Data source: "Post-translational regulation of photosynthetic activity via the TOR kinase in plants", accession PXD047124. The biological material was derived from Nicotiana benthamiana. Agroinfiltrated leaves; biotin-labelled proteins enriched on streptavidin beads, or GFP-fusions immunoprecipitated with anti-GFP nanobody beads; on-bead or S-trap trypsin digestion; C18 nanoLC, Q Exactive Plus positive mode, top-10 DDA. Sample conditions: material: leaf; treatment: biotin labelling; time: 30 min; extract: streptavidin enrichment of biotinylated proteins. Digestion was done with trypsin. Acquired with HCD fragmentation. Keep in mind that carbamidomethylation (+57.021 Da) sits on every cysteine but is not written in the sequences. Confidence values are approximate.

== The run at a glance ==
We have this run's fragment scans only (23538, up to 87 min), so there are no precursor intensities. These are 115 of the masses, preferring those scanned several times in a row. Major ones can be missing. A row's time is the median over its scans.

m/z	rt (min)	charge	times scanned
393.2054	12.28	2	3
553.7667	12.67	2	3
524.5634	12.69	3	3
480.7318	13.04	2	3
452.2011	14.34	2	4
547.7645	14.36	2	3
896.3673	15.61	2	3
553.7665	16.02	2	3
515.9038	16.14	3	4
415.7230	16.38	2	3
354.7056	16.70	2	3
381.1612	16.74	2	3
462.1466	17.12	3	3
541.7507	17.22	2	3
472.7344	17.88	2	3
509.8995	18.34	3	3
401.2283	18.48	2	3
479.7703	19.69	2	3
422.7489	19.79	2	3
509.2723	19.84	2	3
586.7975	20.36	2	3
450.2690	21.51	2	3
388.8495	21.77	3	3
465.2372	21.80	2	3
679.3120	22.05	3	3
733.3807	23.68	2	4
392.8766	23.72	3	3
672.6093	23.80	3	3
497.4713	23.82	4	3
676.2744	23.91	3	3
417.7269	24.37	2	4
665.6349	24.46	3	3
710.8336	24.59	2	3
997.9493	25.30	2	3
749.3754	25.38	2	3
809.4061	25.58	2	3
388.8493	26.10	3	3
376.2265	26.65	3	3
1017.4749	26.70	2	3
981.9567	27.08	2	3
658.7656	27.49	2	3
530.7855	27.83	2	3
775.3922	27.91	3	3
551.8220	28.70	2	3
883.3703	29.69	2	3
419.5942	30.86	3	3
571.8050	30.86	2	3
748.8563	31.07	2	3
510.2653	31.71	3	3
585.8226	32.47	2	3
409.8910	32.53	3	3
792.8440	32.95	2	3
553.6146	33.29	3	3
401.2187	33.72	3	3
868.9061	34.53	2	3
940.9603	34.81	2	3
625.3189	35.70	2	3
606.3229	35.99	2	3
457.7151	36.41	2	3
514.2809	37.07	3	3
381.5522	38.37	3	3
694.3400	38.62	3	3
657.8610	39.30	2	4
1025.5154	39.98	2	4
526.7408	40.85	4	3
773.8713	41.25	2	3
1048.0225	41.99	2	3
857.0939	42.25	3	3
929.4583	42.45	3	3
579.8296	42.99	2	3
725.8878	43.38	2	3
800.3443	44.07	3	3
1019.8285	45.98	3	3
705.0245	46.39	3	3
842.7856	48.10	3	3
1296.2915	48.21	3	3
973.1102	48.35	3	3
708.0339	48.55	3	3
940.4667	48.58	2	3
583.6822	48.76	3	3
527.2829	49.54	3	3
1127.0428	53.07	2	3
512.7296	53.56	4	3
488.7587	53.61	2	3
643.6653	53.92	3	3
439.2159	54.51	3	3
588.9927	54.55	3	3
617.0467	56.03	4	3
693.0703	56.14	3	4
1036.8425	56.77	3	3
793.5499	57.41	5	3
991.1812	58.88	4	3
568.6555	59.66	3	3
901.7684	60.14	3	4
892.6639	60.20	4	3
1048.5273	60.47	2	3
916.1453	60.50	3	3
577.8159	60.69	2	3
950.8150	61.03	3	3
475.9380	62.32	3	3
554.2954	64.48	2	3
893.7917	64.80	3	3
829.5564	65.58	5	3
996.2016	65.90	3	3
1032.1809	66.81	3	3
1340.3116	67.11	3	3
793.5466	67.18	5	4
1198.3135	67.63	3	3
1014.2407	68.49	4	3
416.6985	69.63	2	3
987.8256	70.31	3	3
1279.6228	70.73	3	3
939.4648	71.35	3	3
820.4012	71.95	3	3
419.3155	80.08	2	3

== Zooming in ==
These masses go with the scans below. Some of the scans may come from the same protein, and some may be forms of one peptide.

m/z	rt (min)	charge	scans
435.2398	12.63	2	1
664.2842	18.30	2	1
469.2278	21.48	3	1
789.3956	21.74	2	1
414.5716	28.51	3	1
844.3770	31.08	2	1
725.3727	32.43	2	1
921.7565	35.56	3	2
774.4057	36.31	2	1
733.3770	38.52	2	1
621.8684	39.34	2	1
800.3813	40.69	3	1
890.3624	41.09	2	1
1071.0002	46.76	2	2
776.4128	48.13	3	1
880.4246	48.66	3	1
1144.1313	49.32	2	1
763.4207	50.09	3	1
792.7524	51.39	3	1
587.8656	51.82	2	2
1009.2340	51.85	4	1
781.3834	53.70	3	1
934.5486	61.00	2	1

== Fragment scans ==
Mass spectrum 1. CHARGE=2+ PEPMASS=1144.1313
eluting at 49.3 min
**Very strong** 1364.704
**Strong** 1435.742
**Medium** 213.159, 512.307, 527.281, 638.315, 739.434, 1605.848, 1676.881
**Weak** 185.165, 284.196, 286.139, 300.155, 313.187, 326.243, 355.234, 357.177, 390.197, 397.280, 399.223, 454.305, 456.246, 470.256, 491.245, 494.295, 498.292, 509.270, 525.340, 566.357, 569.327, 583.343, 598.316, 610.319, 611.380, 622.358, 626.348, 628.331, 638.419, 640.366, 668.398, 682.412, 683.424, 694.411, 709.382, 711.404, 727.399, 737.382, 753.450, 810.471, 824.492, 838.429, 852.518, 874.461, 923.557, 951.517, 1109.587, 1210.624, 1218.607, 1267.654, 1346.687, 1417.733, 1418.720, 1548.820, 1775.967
Proposed sequence: LVIADVAGLAPGTGTLTVFTNEK
Certainty: high
Matched peaks:
m/z 1364.704: y(13)
m/z 1435.742: y(14)
m/z 739.434: b(8)
m/z 1605.848: y(16)
m/z 638.315: y(5)
m/z 1676.881: y(17)
m/z 512.307: b(5)
m/z 213.159: b(2)
m/z 527.281: int PGTGTL
m/z 399.223: int VIAD
m/z 838.429: y(7)
m/z 1346.687: y(13)-H2O
m/z 852.518: b(9)
m/z 611.380: b(6)
m/z 300.155: int IAD
m/z 737.382: y(6)
m/z 491.245: y(4)
m/z 682.412: b(7)
m/z 1548.820: y(15)
m/z 1109.587: y(10)
m/z 326.243: b(3)
m/z 1267.654: y(12)
m/z 923.557: b(10)
m/z 185.165: a(2)
m/z 284.196: int VIA
m/z 1418.720: y(14)-NH3
m/z 397.280: b(4)
m/z 951.517: y(8)
m/z 1417.733: y(14)-H2O
m/z 390.197: y(3)
m/z 286.139: int ADV
m/z 1210.624: y(11)
m/z 357.177: int ADVA
m/z 494.295: b(5)-H2O
m/z 313.187: int AGLA

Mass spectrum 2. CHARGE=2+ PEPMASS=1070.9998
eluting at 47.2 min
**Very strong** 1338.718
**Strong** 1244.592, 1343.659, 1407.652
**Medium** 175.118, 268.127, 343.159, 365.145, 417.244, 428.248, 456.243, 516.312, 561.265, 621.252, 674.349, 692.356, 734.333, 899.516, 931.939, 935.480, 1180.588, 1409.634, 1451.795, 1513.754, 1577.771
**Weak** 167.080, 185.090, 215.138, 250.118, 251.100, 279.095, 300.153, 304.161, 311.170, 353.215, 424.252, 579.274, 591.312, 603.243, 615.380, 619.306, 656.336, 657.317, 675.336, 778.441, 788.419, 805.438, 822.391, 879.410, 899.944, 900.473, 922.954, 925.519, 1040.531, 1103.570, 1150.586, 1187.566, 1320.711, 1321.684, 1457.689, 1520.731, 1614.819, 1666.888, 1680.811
Proposed sequence: YDPSTGIYGM(+15.99)DFYVVLER
Certainty: high
Matched peaks:
m/z 1407.652: y(11)
m/z 1343.659: y(11)-CH4SO
m/z 1244.592: y(10)
m/z 1180.588: y(10)-CH4SO
m/z 931.939: y(16)++
m/z 516.312: y(4)
m/z 417.244: y(3)
m/z 734.333: b(7)
m/z 175.118: y(1)
m/z 1513.754: y(13)-CH4SO
m/z 1577.771: y(13)
m/z 343.159: int PSTG
m/z 456.243: int PSTGI
m/z 621.252: b(6)
m/z 615.380: y(5)
m/z 1040.531: y(8)
m/z 251.100: a(2)
m/z 899.944: y(16)-CH4SO++
m/z 778.441: y(6)
m/z 1187.566: y(9)
m/z 304.161: y(2)
m/z 1520.731: y(12)
m/z 619.306: int PSTGIY
m/z 279.095: b(2)
m/z 925.519: y(7)
m/z 922.954: y(16)-H2O++
m/z 603.243: b(6)-H2O

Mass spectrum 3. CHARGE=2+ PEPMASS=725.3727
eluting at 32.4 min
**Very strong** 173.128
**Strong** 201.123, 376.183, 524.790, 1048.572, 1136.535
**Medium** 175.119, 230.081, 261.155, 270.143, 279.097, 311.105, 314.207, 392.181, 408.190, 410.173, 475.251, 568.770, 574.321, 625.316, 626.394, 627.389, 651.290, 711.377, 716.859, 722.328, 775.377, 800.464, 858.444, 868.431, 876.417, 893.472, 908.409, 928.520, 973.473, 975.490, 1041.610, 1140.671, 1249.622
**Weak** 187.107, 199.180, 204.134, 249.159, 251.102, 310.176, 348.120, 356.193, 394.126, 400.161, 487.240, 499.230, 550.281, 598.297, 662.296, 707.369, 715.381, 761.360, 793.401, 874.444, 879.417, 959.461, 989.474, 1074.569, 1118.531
Proposed sequence: TVLYDFHVVN(+0.98)GGK
Certainty: high
Matched peaks:
m/z 173.128: a(2)
m/z 201.123: b(2)
m/z 1136.535: y(10)
m/z 376.183: y(4)
m/z 1249.622: y(11)
m/z 625.316: y(11)++
m/z 261.155: y(3)
m/z 973.473: y(9)
m/z 858.444: y(8)
m/z 475.251: y(5)
m/z 711.377: y(7)
m/z 314.207: b(3)
m/z 574.321: y(6)
m/z 279.097: int YD
m/z 975.490: b(8)
m/z 392.181: int LYD
m/z 876.417: b(7)
m/z 568.770: y(10)++
m/z 716.859: precursor-NH3++
m/z 251.102: int YD-CO
m/z 487.240: y(9)++
m/z 204.134: y(2)
m/z 1118.531: y(10)-H2O
m/z 499.230: int DFHV
m/z 1074.569: b(9)
m/z 400.161: int DFH
m/z 187.107: y(2)-NH3
m/z 356.193: y(7)++

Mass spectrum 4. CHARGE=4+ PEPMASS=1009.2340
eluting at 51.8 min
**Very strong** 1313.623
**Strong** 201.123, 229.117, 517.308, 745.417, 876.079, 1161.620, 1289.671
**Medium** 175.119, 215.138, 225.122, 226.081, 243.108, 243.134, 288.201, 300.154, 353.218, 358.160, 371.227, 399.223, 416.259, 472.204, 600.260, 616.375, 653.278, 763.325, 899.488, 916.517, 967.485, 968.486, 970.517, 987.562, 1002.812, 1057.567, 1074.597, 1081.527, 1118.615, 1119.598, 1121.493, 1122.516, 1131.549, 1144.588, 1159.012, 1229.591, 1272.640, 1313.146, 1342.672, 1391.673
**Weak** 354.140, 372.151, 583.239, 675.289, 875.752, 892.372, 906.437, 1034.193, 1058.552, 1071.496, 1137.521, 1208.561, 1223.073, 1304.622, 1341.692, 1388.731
Proposed sequence: DIENQYETQITQIEHEVSSSGQEVQSSAK(+43.01)EVTQLR
Certainty: fairly high
Matched peaks:
m/z 201.123: a(2)
m/z 1161.620: y(10)
m/z 745.417: y(6)
m/z 517.308: y(4)
m/z 229.117: b(2)
m/z 1289.671: y(11)
m/z 175.119: y(1)
m/z 600.260: b(5)
m/z 616.375: y(5)
m/z 1074.597: y(9)
m/z 288.201: y(2)
m/z 916.517: y(7)
m/z 1272.640: y(11)-NH3
m/z 987.562: y(8)
m/z 416.259: y(3)
m/z 1144.588: y(10)-NH3
m/z 358.160: b(3)
m/z 763.325: b(6)
m/z 899.488: y(7)-NH3
m/z 1229.591: y(22)++
m/z 1391.673: y(25)-H2O++
m/z 970.517: y(8)-NH3
m/z 472.204: b(4)
m/z 215.138: int IT
m/z 225.122: int IE-H2O
m/z 1057.567: y(9)-NH3
m/z 243.108: int NQ
m/z 243.134: int IE
m/z 1388.731: y(12)
m/z 583.239: b(5)-NH3
m/z 892.372: b(7)
m/z 354.140: int ENQ-H2O
m/z 372.151: int ENQ

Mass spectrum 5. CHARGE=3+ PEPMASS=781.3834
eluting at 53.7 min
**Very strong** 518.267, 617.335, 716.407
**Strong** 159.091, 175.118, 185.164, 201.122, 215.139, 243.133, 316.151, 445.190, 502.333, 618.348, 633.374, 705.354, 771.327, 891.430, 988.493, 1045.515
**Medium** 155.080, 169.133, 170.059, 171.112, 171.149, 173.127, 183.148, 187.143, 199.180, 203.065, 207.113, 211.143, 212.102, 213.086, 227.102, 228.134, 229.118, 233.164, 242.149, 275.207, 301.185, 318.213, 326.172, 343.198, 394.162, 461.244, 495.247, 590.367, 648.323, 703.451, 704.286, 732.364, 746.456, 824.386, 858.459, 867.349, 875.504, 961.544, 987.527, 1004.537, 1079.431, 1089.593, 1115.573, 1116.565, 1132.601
Proposed sequence: SDLEMQYETLQEELMALK(+43.01)K
Certainty: medium
Close rivals: SDLEMQYETLQEELMALKK(+43.01) (very low)
Matched peaks for the leading candidate:
m/z 445.190: b(4)
m/z 502.333: y(4)
m/z 633.374: y(5)
m/z 316.151: b(3)
m/z 1004.537: y(8)
m/z 203.065: b(2)
m/z 704.286: b(6)
m/z 746.456: y(6)
m/z 1132.601: y(9)
m/z 1079.431: b(9)-H2O
m/z 867.349: b(7)
m/z 1115.573: y(9)-NH3
m/z 343.198: int TLQ
m/z 301.185: y(2)-NH3
m/z 318.213: y(2)
m/z 875.504: y(7)
m/z 987.527: y(8)-NH3
m/z 394.162: int YET

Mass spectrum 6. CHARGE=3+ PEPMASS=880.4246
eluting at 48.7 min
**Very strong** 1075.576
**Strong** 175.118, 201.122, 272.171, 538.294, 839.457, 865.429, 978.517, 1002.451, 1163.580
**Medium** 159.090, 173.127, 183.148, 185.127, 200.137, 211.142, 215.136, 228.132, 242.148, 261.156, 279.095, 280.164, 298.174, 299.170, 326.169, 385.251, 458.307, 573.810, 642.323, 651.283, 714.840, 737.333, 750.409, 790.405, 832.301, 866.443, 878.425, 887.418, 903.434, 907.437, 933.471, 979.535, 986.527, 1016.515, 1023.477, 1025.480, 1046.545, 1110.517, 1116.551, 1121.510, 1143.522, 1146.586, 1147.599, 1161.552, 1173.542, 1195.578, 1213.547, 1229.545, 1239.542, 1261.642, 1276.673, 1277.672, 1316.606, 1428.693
Proposed sequence: TSGGPFISTSYDYDAPLDEYGLIR as its M+2 isotope
Certainty: fairly high
Matched peaks:
m/z 1075.576: y(9)
m/z 865.429: y(7)
m/z 538.294: y(9)++
m/z 175.118: y(1)
m/z 978.517: y(8)
m/z 750.409: y(6)
m/z 458.307: y(4)
m/z 1261.642: y(11)
m/z 1213.547: b(12)
m/z 326.169: int PLD
m/z 1110.517: y(19)-H2O++
m/z 573.810: y(10)++
m/z 642.323: b(7)-H2O
Likely interfering peptide: DHPGMIQVFLGQSGGLDSDGNELPR (3+), giving y(2) 272.171, y(8) 887.418, y(9) 1002.451, b(9) 1025.480, y(13) 1316.606

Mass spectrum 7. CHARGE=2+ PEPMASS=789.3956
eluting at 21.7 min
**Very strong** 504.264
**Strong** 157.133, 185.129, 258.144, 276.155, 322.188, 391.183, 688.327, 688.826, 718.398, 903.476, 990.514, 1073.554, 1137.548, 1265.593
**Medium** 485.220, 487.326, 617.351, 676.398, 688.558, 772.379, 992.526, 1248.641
Proposed sequence: ALQQM(+15.99)SNATIIDEK
Certainty: high
Matched peaks:
m/z 504.264: y(4)
m/z 391.183: y(3)
m/z 157.133: a(2)
m/z 990.514: y(9)
m/z 276.155: y(2)
m/z 718.398: y(6)
m/z 688.826: y(12)-NH3++
m/z 1265.593: y(11)
m/z 185.129: b(2)
m/z 258.144: y(2)-H2O
m/z 1137.548: y(10)
m/z 1073.554: y(10)-CH4SO
m/z 688.327: y(12)-H2O++
m/z 903.476: y(8)
m/z 617.351: y(5)

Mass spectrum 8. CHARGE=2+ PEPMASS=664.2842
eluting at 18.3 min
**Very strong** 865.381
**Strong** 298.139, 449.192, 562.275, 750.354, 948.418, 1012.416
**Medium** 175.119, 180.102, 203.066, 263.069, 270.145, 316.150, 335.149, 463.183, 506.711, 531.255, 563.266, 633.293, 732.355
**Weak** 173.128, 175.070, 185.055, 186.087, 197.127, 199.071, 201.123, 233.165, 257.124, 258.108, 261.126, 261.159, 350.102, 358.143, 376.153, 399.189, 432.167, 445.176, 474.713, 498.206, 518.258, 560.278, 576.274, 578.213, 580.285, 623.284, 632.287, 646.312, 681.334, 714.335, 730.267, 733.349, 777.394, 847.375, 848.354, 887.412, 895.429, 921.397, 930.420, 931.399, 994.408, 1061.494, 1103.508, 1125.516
Proposed sequence: DSIM(+15.99)DSTINCR
Certainty: high
Matched peaks:
m/z 865.381: y(7)
m/z 1012.416: y(8)
m/z 750.354: y(6)
m/z 948.418: y(8)-CH4SO
m/z 449.192: y(3)
m/z 298.139: b(3)-H2O
m/z 562.275: y(4)
m/z 263.069: int M(+15.99)D
m/z 316.150: b(3)
m/z 203.066: b(2)
m/z 506.711: y(8)++
m/z 175.119: y(1)
m/z 335.149: y(2)
m/z 463.183: b(4)
m/z 445.176: b(4)-H2O
m/z 376.153: int IM(+15.99)D
m/z 261.126: int IM(+15.99)
m/z 632.287: precursor-CH4SO++
m/z 847.375: y(7)-H2O
m/z 474.713: y(8)-CH4SO++
m/z 432.167: y(3)-NH3
m/z 175.070: a(2)
m/z 350.102: int M(+15.99)DS
m/z 994.408: y(8)-H2O
m/z 173.128: int SI-CO
m/z 848.354: y(7)-NH3
m/z 578.213: b(5)
m/z 201.123: int SI
m/z 399.189: b(4)-CH4SO
m/z 185.055: b(2)-H2O

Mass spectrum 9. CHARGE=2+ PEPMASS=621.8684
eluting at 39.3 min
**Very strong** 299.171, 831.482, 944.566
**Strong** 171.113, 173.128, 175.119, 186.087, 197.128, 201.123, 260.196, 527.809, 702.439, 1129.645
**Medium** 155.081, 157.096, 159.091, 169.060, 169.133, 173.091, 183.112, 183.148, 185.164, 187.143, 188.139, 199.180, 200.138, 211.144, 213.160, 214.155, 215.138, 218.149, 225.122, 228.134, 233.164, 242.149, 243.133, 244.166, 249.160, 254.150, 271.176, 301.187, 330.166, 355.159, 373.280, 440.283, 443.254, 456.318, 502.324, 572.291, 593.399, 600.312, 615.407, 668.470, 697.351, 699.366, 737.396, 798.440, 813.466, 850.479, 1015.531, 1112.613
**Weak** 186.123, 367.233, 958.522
Proposed sequence: LGQLESLEILK
Certainty: high
Matched peaks:
m/z 831.482: y(7)
m/z 299.171: b(3)
m/z 944.566: y(8)
m/z 702.439: y(6)
m/z 201.123: int SL
m/z 173.128: int SL-CO
m/z 260.196: y(2)
m/z 1129.645: y(10)
m/z 186.087: int GQ
m/z 527.809: y(9)-H2O++
m/z 171.113: b(2)
m/z 214.155: int QL-CO
m/z 183.112: int SL-H2O
m/z 243.133: int LE
m/z 502.324: y(4)
m/z 215.138: int LE-CO
m/z 271.176: a(3)
m/z 330.166: int LES
m/z 373.280: y(3)
m/z 1112.613: y(10)-NH3
m/z 615.407: y(5)
m/z 225.122: int LE-H2O
m/z 813.466: y(7)-H2O
m/z 242.149: int QL

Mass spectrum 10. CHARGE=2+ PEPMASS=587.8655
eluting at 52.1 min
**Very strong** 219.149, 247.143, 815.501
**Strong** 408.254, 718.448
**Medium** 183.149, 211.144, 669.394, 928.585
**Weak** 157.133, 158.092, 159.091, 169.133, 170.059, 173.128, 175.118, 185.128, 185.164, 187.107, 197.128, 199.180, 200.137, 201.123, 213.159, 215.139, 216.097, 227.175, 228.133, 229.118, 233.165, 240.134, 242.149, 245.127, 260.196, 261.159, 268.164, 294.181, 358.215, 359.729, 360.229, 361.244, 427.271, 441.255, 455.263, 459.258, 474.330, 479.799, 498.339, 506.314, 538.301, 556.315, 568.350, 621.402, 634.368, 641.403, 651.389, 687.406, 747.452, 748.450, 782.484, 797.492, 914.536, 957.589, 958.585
Proposed sequence: FVLPPFLTLK
Certainty: high
Matched peaks:
m/z 815.501: y(7)
m/z 219.149: a(2)
m/z 247.143: b(2)
m/z 718.448: y(6)
m/z 408.254: y(7)++
m/z 928.585: y(8)
m/z 183.149: int LP-CO
m/z 211.144: int LP
m/z 669.394: int PPFLTL
m/z 455.263: int LPPF
m/z 797.492: y(7)-H2O
m/z 556.315: int PPFLT
m/z 360.229: b(3)
m/z 359.729: y(6)++
m/z 185.164: int VL-CO
m/z 361.244: y(3)
m/z 197.128: int LT-H2O
m/z 213.159: int VL
m/z 474.330: y(4)
m/z 215.139: int LT
m/z 245.127: int PF
m/z 459.258: int PFLT
m/z 621.402: y(5)
m/z 233.165: int FL-CO
m/z 260.196: y(2)
m/z 261.159: int FL
m/z 358.215: int PFL

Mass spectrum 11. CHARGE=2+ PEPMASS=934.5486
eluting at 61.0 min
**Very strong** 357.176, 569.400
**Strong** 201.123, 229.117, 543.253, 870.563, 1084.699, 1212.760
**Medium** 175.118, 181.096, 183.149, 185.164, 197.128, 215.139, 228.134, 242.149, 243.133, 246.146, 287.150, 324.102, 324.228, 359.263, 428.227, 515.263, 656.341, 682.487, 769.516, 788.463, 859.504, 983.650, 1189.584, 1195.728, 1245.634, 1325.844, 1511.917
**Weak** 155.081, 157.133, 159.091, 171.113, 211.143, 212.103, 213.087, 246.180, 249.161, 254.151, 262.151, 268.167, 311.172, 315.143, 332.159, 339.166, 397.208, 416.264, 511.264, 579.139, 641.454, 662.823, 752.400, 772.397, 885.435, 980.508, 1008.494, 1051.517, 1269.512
Proposed sequence: unassigned

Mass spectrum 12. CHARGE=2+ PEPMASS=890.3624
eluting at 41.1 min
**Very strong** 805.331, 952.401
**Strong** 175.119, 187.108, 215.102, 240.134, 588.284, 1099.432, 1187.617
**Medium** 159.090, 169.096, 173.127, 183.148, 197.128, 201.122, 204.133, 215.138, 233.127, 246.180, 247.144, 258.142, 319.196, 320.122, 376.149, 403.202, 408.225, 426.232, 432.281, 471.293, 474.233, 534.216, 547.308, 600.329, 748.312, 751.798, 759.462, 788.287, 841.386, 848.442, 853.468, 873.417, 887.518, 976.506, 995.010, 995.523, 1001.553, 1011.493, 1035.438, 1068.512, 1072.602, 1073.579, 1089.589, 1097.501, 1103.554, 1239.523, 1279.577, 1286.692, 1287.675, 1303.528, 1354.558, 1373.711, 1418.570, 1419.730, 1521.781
Proposed sequence: DVFDGFM(+15.99)FGCGQNNR
Certainty: high
Matched peaks:
m/z 952.401: y(8)
m/z 805.331: y(7)
m/z 187.108: a(2)
m/z 1099.432: y(9)
m/z 175.119: y(1)
m/z 215.102: b(2)
m/z 588.284: y(5)
m/z 1035.438: y(9)-CH4SO
m/z 748.312: y(6)
m/z 320.122: int FDG
m/z 1303.528: y(11)
m/z 403.202: y(3)
m/z 1239.523: y(11)-CH4SO
m/z 1418.570: y(12)
m/z 534.216: b(5)
m/z 1354.558: y(12)-CH4SO

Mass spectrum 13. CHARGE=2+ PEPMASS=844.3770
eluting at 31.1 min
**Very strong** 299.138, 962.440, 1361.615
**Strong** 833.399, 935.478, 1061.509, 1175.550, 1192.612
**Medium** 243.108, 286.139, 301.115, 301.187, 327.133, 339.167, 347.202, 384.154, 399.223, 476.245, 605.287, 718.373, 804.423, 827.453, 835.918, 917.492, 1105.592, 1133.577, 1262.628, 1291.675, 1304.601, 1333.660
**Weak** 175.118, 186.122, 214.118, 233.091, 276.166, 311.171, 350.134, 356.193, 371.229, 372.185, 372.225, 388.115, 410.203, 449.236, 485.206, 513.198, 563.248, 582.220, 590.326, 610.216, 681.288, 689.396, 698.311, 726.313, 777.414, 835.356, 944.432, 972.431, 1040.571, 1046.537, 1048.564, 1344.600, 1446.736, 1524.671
Proposed sequence: YYGENVEDIEEATR
Certainty: high
Matched peaks:
m/z 962.440: y(8)
m/z 299.138: a(2)
m/z 1361.615: y(12)
m/z 1175.550: y(10)
m/z 833.399: y(7)
m/z 1061.509: y(9)
m/z 718.373: y(6)
m/z 327.133: b(2)
m/z 605.287: y(5)
m/z 384.154: b(3)
m/z 476.245: y(4)
m/z 301.115: int GEN
m/z 1304.601: y(11)
m/z 347.202: y(3)
m/z 610.216: b(5)-NH3
m/z 350.134: int YGE
m/z 175.118: y(1)
m/z 944.432: y(8)-H2O
m/z 726.313: b(6)
m/z 1524.671: y(13)
m/z 485.206: a(4)
m/z 276.166: y(2)
m/z 186.122: int NV-CO
m/z 513.198: b(4)
m/z 1344.600: y(12)-NH3
m/z 214.118: int NV
m/z 698.311: a(6)

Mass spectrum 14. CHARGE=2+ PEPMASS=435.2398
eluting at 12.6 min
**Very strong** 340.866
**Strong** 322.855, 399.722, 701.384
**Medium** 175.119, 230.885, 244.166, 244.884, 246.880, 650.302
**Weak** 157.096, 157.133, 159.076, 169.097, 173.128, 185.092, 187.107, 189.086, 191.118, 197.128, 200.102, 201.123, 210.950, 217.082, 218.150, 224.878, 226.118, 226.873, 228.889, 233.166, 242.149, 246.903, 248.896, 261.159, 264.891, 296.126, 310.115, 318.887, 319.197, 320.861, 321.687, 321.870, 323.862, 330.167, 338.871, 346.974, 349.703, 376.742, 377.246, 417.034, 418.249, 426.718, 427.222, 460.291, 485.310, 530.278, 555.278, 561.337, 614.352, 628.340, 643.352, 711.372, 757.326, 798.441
Proposed sequence: APSEIQPK
Certainty: high
Matched peaks:
m/z 399.722: y(7)++
m/z 701.384: y(6)
m/z 244.166: y(2)
m/z 169.097: b(2)
m/z 614.352: y(5)
m/z 798.441: y(7)
m/z 485.310: y(4)

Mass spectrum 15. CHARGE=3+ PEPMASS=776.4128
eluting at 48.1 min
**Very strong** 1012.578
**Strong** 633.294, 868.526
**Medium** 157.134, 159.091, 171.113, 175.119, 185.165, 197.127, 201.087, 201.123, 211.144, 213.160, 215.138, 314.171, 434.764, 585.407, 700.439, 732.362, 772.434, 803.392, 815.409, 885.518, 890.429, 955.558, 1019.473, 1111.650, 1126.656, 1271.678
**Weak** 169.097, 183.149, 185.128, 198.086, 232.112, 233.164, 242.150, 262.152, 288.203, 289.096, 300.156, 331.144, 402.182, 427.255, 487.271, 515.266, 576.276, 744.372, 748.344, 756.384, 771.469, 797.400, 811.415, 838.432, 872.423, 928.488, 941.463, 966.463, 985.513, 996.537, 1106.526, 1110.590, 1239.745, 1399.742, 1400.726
Proposed sequence: ALCGLTAGAIGACVGSPADLALIR
Certainty: high
Matched peaks:
m/z 1012.578: y(10)
m/z 868.526: y(8)
m/z 175.119: y(1)
m/z 434.764: y(8)++
m/z 815.409: b(9)
m/z 1111.650: y(11)
m/z 585.407: y(5)
m/z 955.558: y(9)
m/z 171.113: int GL
m/z 197.127: int LT-H2O
m/z 157.134: a(2)
m/z 215.138: int LT
m/z 700.439: y(6)
m/z 1271.678: y(12)
m/z 744.372: b(8)
m/z 771.469: y(7)
m/z 797.400: b(9)-H2O
m/z 928.488: b(10)
m/z 185.128: b(2)
m/z 515.266: b(5)
m/z 331.144: int LCG
m/z 288.203: y(2)
m/z 169.097: int PA
m/z 300.156: int ADL
m/z 1399.742: y(14)
m/z 289.096: int GAC
m/z 402.182: b(4)
m/z 487.271: a(5)
m/z 242.150: int GAI
m/z 985.513: b(11)

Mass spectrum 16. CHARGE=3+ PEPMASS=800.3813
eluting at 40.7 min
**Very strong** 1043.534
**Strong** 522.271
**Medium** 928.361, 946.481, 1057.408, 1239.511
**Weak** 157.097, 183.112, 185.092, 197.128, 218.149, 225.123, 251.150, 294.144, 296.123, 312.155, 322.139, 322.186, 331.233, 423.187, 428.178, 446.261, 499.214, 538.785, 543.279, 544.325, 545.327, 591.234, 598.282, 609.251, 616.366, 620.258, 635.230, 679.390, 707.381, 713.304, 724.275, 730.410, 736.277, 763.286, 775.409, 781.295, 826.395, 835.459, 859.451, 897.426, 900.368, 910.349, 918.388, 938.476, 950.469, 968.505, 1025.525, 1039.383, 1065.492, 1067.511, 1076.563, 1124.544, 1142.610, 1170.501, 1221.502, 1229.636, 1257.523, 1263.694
Proposed sequence: TGYTGEDGFEISVPSENAVDLAK
Certainty: high
Matched peaks:
m/z 1043.534: y(10)
m/z 522.271: y(10)++
m/z 1057.408: b(10)
m/z 1239.511: b(12)-H2O
m/z 946.481: y(9)
m/z 928.361: b(9)
m/z 910.349: b(9)-H2O
m/z 446.261: y(4)
m/z 294.144: a(3)
m/z 730.410: y(7)
m/z 1229.636: y(12)
m/z 859.451: y(8)
m/z 781.295: b(8)
m/z 499.214: int PSENA
m/z 545.327: y(5)
m/z 322.139: b(3)
m/z 724.275: b(7)
m/z 598.282: int PSENAV
m/z 1025.525: y(10)-H2O
m/z 185.092: int PS
m/z 423.187: b(4)
m/z 763.286: b(8)-H2O
m/z 609.251: b(6)
m/z 331.233: y(3)
m/z 1170.501: b(11)
m/z 900.368: a(9)
m/z 616.366: y(6)
m/z 1142.610: y(11)
m/z 1257.523: b(12)
m/z 197.128: int VP
m/z 218.149: y(2)
m/z 157.097: int PS-CO
m/z 428.178: int PSEN
m/z 591.234: b(6)-H2O
Likely interfering peptide: YRVENLYEGPLDDQYANAIR (3+), giving y(6) 707.381, b(6) 775.409, b(7) 938.476, y(8) 950.469, y(9) 1065.492, b(8) 1067.511

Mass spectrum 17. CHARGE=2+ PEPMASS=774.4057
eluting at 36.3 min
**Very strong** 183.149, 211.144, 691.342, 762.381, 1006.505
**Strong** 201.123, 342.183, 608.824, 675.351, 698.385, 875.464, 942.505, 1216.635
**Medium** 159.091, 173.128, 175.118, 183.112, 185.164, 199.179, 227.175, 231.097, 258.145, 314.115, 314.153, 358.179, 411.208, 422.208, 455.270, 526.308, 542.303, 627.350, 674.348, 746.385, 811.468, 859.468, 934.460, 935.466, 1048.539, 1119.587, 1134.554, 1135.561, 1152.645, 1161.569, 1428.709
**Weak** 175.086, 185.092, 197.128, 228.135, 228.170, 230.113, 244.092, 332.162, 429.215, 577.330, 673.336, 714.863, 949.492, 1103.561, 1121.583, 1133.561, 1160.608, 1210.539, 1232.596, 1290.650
Proposed sequence: ISMPIMIAPTAM(+15.99)QK
Certainty: high
Matched peaks:
m/z 691.342: y(6)
m/z 1006.505: y(9)
m/z 183.149: int PI-CO
m/z 762.381: y(7)
m/z 211.144: int PI
m/z 342.183: int MPI
m/z 875.464: y(8)
m/z 1216.635: y(11)
m/z 942.505: y(9)-CH4SO
m/z 201.123: b(2)
m/z 608.824: y(11)++
m/z 698.385: y(7)-CH4SO
m/z 1152.645: y(11)-CH4SO
m/z 455.270: int PIMI
m/z 1119.587: y(10)
m/z 314.153: b(3)-H2O
m/z 811.468: y(8)-CH4SO
m/z 674.348: y(12)++
m/z 411.208: b(4)-H2O
m/z 422.208: y(3)
m/z 542.303: b(5)
m/z 526.308: int PIMIA
m/z 183.112: b(2)-H2O
m/z 173.128: a(2)
m/z 258.145: y(2)-NH3
m/z 673.336: b(6)
m/z 429.215: b(4)
m/z 332.162: b(3)

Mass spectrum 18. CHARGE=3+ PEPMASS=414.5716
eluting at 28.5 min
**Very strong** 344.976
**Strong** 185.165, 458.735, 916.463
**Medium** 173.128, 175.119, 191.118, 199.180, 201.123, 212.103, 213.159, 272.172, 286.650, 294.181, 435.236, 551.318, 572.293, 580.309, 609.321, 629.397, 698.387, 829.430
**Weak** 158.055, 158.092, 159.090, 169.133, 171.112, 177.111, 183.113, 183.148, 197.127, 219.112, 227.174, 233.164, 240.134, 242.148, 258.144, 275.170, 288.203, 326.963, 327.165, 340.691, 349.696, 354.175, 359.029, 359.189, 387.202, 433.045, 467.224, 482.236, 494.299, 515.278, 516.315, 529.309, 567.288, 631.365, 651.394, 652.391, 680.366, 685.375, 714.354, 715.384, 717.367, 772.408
Proposed sequence: VLLSGSIHYPR
Certainty: low
Close rivals: VLISGSIHYPR (low)
Matched peaks for the leading candidate:
m/z 185.165: a(2)
m/z 916.463: y(8)
m/z 458.735: y(8)++
m/z 175.119: y(1)
m/z 572.293: y(4)
m/z 272.172: y(2)
m/z 829.430: y(7)
m/z 435.236: y(3)
m/z 213.159: b(2)
m/z 286.650: y(4)++
m/z 158.092: y(1)-NH3
m/z 240.134: int LSG-H2O
m/z 515.278: y(9)++
m/z 258.144: int LSG
m/z 685.375: y(5)
m/z 772.408: y(6)

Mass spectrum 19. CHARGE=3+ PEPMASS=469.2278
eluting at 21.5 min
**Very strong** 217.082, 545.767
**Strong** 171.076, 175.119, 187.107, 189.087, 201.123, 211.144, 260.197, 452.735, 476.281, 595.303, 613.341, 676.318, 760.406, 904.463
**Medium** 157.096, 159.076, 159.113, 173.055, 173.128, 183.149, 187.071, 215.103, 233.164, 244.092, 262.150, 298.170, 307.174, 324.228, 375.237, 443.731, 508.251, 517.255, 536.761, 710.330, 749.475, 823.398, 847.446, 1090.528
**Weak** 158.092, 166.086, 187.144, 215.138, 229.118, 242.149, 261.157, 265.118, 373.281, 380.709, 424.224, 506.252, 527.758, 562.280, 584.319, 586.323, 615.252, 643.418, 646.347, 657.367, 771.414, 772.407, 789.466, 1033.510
Proposed sequence: TDVGEGSFHTISR
Certainty: medium
Matched peaks:
m/z 545.767: y(10)++
m/z 217.082: b(2)
m/z 476.281: y(4)
m/z 613.341: y(5)
m/z 189.087: a(2)
m/z 904.463: y(8)
m/z 452.735: y(8)++
m/z 201.123: int IS
m/z 175.119: y(1)
m/z 595.303: y(11)++
m/z 187.107: int DV-CO
m/z 760.406: y(6)
m/z 536.761: y(10)-H2O++
m/z 307.174: y(5)++
m/z 1090.528: y(10)
m/z 375.237: y(3)
m/z 508.251: y(9)-H2O++
m/z 262.150: y(2)
m/z 517.255: y(9)++
m/z 187.071: int GE
m/z 159.076: int GE-CO
m/z 443.731: y(8)-H2O++
m/z 847.446: y(7)
m/z 298.170: y(5)-H2O++
m/z 244.092: int GEG
m/z 173.128: int IS-CO
m/z 157.096: int VG
m/z 215.103: int DV
m/z 1033.510: y(9)
m/z 424.224: y(7)++
m/z 158.092: y(1)-NH3
m/z 380.709: y(6)++
m/z 187.144: int TI-CO
m/z 215.138: int TI

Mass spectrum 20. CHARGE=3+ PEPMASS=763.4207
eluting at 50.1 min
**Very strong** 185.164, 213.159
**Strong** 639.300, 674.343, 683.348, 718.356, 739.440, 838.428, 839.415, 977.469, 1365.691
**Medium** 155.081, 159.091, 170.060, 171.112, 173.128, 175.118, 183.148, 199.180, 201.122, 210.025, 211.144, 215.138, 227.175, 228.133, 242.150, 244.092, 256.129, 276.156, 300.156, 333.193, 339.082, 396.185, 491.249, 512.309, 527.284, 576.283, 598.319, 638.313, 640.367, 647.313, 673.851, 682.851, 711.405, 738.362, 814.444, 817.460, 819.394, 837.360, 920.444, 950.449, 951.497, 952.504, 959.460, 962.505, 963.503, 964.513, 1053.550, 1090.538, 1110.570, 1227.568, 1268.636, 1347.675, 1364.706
Compared with scan 1, this peptide measures about 0.99 Da heavier. The peaks in common include scan 1's b(2), b(5) and b(8). Moved by the same mass: that scan's y(5) to 639.300, y(6) to 738.362, y(7) to 839.415, y(8) to 952.504, y(10) to 1110.570.
Proposed sequence: LVIADVAGLAPGTGTLTVFTN(+0.98)EK
Certainty: low
Matched peaks:
m/z 185.164: a(2)
m/z 213.159: b(2)
m/z 683.348: y(13)++
m/z 1365.691: y(13)
m/z 839.415: y(7)
m/z 674.343: y(13)-H2O++
m/z 739.440: b(8)
m/z 639.300: y(5)
m/z 1347.675: y(13)-H2O
m/z 1110.570: y(10)
m/z 228.133: int VAG
m/z 276.156: y(2)
m/z 300.156: int IAD
m/z 155.081: int PG
m/z 527.284: y(9)++
m/z 215.138: int TL
m/z 952.504: y(8)
m/z 201.122: int TV
m/z 173.128: int TV-CO
m/z 242.150: int AGL
m/z 512.309: b(5)
m/z 1268.636: y(12)
m/z 738.362: y(6)
m/z 256.129: int PGT
m/z 171.112: int VA
m/z 1053.550: y(9)

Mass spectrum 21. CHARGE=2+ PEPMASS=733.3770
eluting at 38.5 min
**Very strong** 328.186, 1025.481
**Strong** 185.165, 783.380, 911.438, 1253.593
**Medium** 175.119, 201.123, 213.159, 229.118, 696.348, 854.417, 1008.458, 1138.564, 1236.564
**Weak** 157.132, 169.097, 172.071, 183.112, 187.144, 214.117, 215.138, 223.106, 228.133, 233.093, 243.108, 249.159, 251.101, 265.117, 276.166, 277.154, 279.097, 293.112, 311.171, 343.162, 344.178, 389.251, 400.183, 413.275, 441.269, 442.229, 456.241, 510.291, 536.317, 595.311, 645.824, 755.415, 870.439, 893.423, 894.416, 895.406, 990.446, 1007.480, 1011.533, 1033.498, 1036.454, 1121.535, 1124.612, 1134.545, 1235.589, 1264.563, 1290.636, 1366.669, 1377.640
Proposed sequence: VLDINGASCFLTR
Certainty: high
Matched peaks:
m/z 1025.481: y(9)
m/z 328.186: b(3)
m/z 911.438: y(8)
m/z 1253.593: y(11)
m/z 185.165: a(2)
m/z 783.380: y(6)
m/z 213.159: b(2)
m/z 201.123: int LD-CO
m/z 1138.564: y(10)
m/z 854.417: y(7)
m/z 229.118: int LD
m/z 175.119: y(1)
m/z 1008.458: y(9)-NH3
m/z 696.348: y(5)
m/z 1236.564: y(11)-NH3
m/z 413.275: a(4)
m/z 276.166: y(2)
m/z 187.144: int LT-CO
m/z 389.251: y(3)
m/z 215.138: int LT
m/z 536.317: y(4)
m/z 343.162: int DIN
m/z 228.133: int IN
m/z 1366.669: y(12)
m/z 1121.535: y(10)-NH3
m/z 1007.480: y(9)-H2O
m/z 441.269: b(4)
m/z 1235.589: y(11)-H2O
m/z 894.416: y(8)-NH3
m/z 172.071: int NG
m/z 893.423: y(8)-H2O
m/z 595.311: b(6)-NH3
m/z 400.183: int DING
m/z 456.241: int LDIN
m/z 243.108: int NGA

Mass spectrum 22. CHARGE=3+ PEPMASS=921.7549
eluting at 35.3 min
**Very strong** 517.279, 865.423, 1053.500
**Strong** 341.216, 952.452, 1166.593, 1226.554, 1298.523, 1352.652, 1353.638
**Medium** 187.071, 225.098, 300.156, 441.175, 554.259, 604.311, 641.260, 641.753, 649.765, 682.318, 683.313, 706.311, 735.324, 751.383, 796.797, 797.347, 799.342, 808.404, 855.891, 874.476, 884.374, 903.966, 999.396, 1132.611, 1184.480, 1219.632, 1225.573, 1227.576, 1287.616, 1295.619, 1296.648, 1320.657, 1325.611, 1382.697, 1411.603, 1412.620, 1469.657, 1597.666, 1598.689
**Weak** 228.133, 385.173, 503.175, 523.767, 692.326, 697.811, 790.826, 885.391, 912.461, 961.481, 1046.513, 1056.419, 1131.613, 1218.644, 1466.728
Proposed sequence: SHSEIQDSN(+0.98)GQNIGEITSGGFSPCLK
Certainty: high
Matched peaks:
m/z 1053.500: y(10)
m/z 517.279: y(4)
m/z 865.423: y(8)
m/z 952.452: y(9)
m/z 1352.652: y(13)
m/z 1298.523: b(12)
m/z 1226.554: y(23)++
m/z 1166.593: y(11)
m/z 604.311: y(5)
m/z 649.765: b(12)++
m/z 706.311: b(13)++
m/z 682.318: b(6)
m/z 225.098: b(2)
m/z 808.404: y(7)
m/z 554.259: b(5)
m/z 797.347: b(7)
m/z 441.175: b(4)
m/z 799.342: b(15)++
m/z 1184.480: b(11)
m/z 641.260: b(12)-NH3++
m/z 884.374: b(8)
m/z 751.383: y(6)
m/z 999.396: b(9)
m/z 1597.666: b(15)
m/z 1411.603: b(13)
m/z 1295.619: y(12)
m/z 187.071: int GE
m/z 300.156: int IGE
m/z 855.891: b(16)++
m/z 790.826: b(15)-NH3++
m/z 1056.419: b(10)
m/z 228.133: int NI

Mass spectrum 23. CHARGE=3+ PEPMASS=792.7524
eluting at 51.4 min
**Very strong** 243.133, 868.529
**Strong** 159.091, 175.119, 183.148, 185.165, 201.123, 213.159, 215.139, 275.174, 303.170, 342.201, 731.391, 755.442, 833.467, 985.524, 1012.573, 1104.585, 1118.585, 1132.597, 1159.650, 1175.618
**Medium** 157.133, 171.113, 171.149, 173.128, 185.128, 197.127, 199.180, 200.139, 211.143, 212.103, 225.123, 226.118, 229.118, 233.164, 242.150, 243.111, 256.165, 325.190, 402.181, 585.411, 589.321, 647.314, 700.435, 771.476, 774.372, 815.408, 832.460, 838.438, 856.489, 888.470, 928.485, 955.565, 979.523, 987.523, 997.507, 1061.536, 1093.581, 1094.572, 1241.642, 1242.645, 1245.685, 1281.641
Proposed sequence: ALCGLTAGAIGACFGSPADLALIR as its M+1 isotope
Certainty: fairly high
Matched peaks:
m/z 868.529: y(8)
m/z 1012.573: y(10)
m/z 175.119: y(1)
m/z 985.524: b(11)
m/z 1159.650: y(11)
m/z 815.408: b(9)
m/z 185.128: b(2)
m/z 585.411: y(5)
m/z 955.565: y(9)
m/z 928.485: b(10)
m/z 771.476: y(7)
m/z 242.150: int GAI
m/z 157.133: a(2)
m/z 987.523: y(20)++
m/z 402.181: b(4)
m/z 700.435: y(6)

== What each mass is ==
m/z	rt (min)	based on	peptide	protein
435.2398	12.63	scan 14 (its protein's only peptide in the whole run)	APSEIQPK	ATP-dependent Clp protease ATP-binding subunit CLPT1, chloroplastic-like (A0AC58UBY8) (rests on one peptide)
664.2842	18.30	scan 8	DSIM(+15.99)DSTINCR	Aminomethyltransferase (A0A1U7X8P5)
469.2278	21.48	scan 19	TDVGEGSFHTISR (uncertain)	-
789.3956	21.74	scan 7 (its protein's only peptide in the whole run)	ALQQM(+15.99)SNATIIDEK	Signal recognition particle 54 kDa protein (A0A1U7VIS1) (rests on one peptide)
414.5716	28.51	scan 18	VLLSGSIHYPR (I or L uncertain)	Beta-galactosidase (A0A1U7VW01)
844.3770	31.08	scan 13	YYGENVEDIEEATR	Isoflavone 2'-hydroxylase-like (A0A1U7YBQ6)
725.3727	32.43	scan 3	TVLYDFHVVN(+0.98)GGK	Aminomethyltransferase (A0A1U7X8P5)
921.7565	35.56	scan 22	SHSEIQDSN(+0.98)GQNIGEITSGGFSPCLK	Aminomethyltransferase (A0A1U7X8P5)
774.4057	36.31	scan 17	ISMPIMIAPTAM(+15.99)QK	(S)-2-hydroxy-acid oxidase (A0A1U7YAR6)
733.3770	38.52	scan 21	VLDINGASCFLTR	Aminomethyltransferase (A0A1U7X8P5)
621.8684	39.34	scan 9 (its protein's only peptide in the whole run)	LGQLESLEILK	Late blight resistance protein homolog R1A-3 (A0A1U7Y2N9) (rests on one peptide)
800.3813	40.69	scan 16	TGYTGEDGFEISVPSENAVDLAK	Aminomethyltransferase (A0A1U7X8P5)
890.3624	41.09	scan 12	DVFDGFM(+15.99)FGCGQNNR	Protein ASPARTIC PROTEASE IN GUARD CELL 2-like (A0A1U7X9I0)
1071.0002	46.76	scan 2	YDPSTGIYGM(+15.99)DFYVVLER	60S ribosomal protein L11-1-like (A0A1U7Y5X7)
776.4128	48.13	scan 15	ALCGLTAGAIGACVGSPADLALIR	a variant or close relative of Mitochondrial dicarboxylate/tricarboxylate transporter DTC-like (A0A1U7Y3P2)
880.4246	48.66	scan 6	TSGGPFISTSYDYDAPLDEYGLIR as its M+2 isotope	Beta-galactosidase (A0A1U7VW01)
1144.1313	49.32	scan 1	LVIADVAGLAPGTGTLTVFTNEK	Aminomethyltransferase (A0A1U7X8P5)
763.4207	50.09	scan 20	LVIADVAGLAPGTGTLTVFTN(+0.98)EK (uncertain)	Aminomethyltransferase (A0A1U7X8P5), if the peptide is right
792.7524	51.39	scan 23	ALCGLTAGAIGACFGSPADLALIR as its M+1 isotope	Mitochondrial dicarboxylate/tricarboxylate transporter DTC-like (A0A1U7Y3P2)
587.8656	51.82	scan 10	FVLPPFLTLK	(S)-2-hydroxy-acid oxidase (A0A1U7YAR6)
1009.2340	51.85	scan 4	DIENQYETQITQIEHEVSSSGQEVQSSAK(+43.01)EVTQLR	KRT9 of Homo sapiens (or a close relative), a contaminant
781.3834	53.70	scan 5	SDLEMQYETLQEELMALK(+43.01)K (site uncertain)	KRT9 of Homo sapiens (or a close relative), a contaminant
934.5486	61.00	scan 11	unassigned	-

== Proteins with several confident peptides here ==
- Scans 1, 3, 8, 16, 21 and 22: 6 peptides of Aminomethyltransferase (LOC104231511, A0A1U7X8P5, Nicotiana sylvestris). These scans cover residues 38-50, 65-75, 103-125, 212-247 and 336-361 of its 406 residues. Scan 20 may belong here too.
- Scans 4 and 5: 2 peptides of Keratin, type I cytoskeletal 9 (KRT9, P35527, Homo sapiens), a common contaminant. These scans cover residues 272-290 and 340-374 of its 623 residues.
- Scans 6 and 18: 2 peptides of Beta-galactosidase (LOC104217934, A0A1U7VW01, Nicotiana sylvestris). These scans cover residues 42-52 and 304-327 of its 846 residues.
- Scans 10 and 17: 2 peptides of (S)-2-hydroxy-acid oxidase (LOC104245167, A0A1U7YAR6, Nicotiana sylvestris). These scans cover residues 70-83 and 173-182 of its 371 residues.
- Scans 15 and 23: 2 peptides of Mitochondrial dicarboxylate/tricarboxylate transporter DTC-like (LOC104243121, A0A1U7Y3P2, Nicotiana sylvestris) or of its close relatives.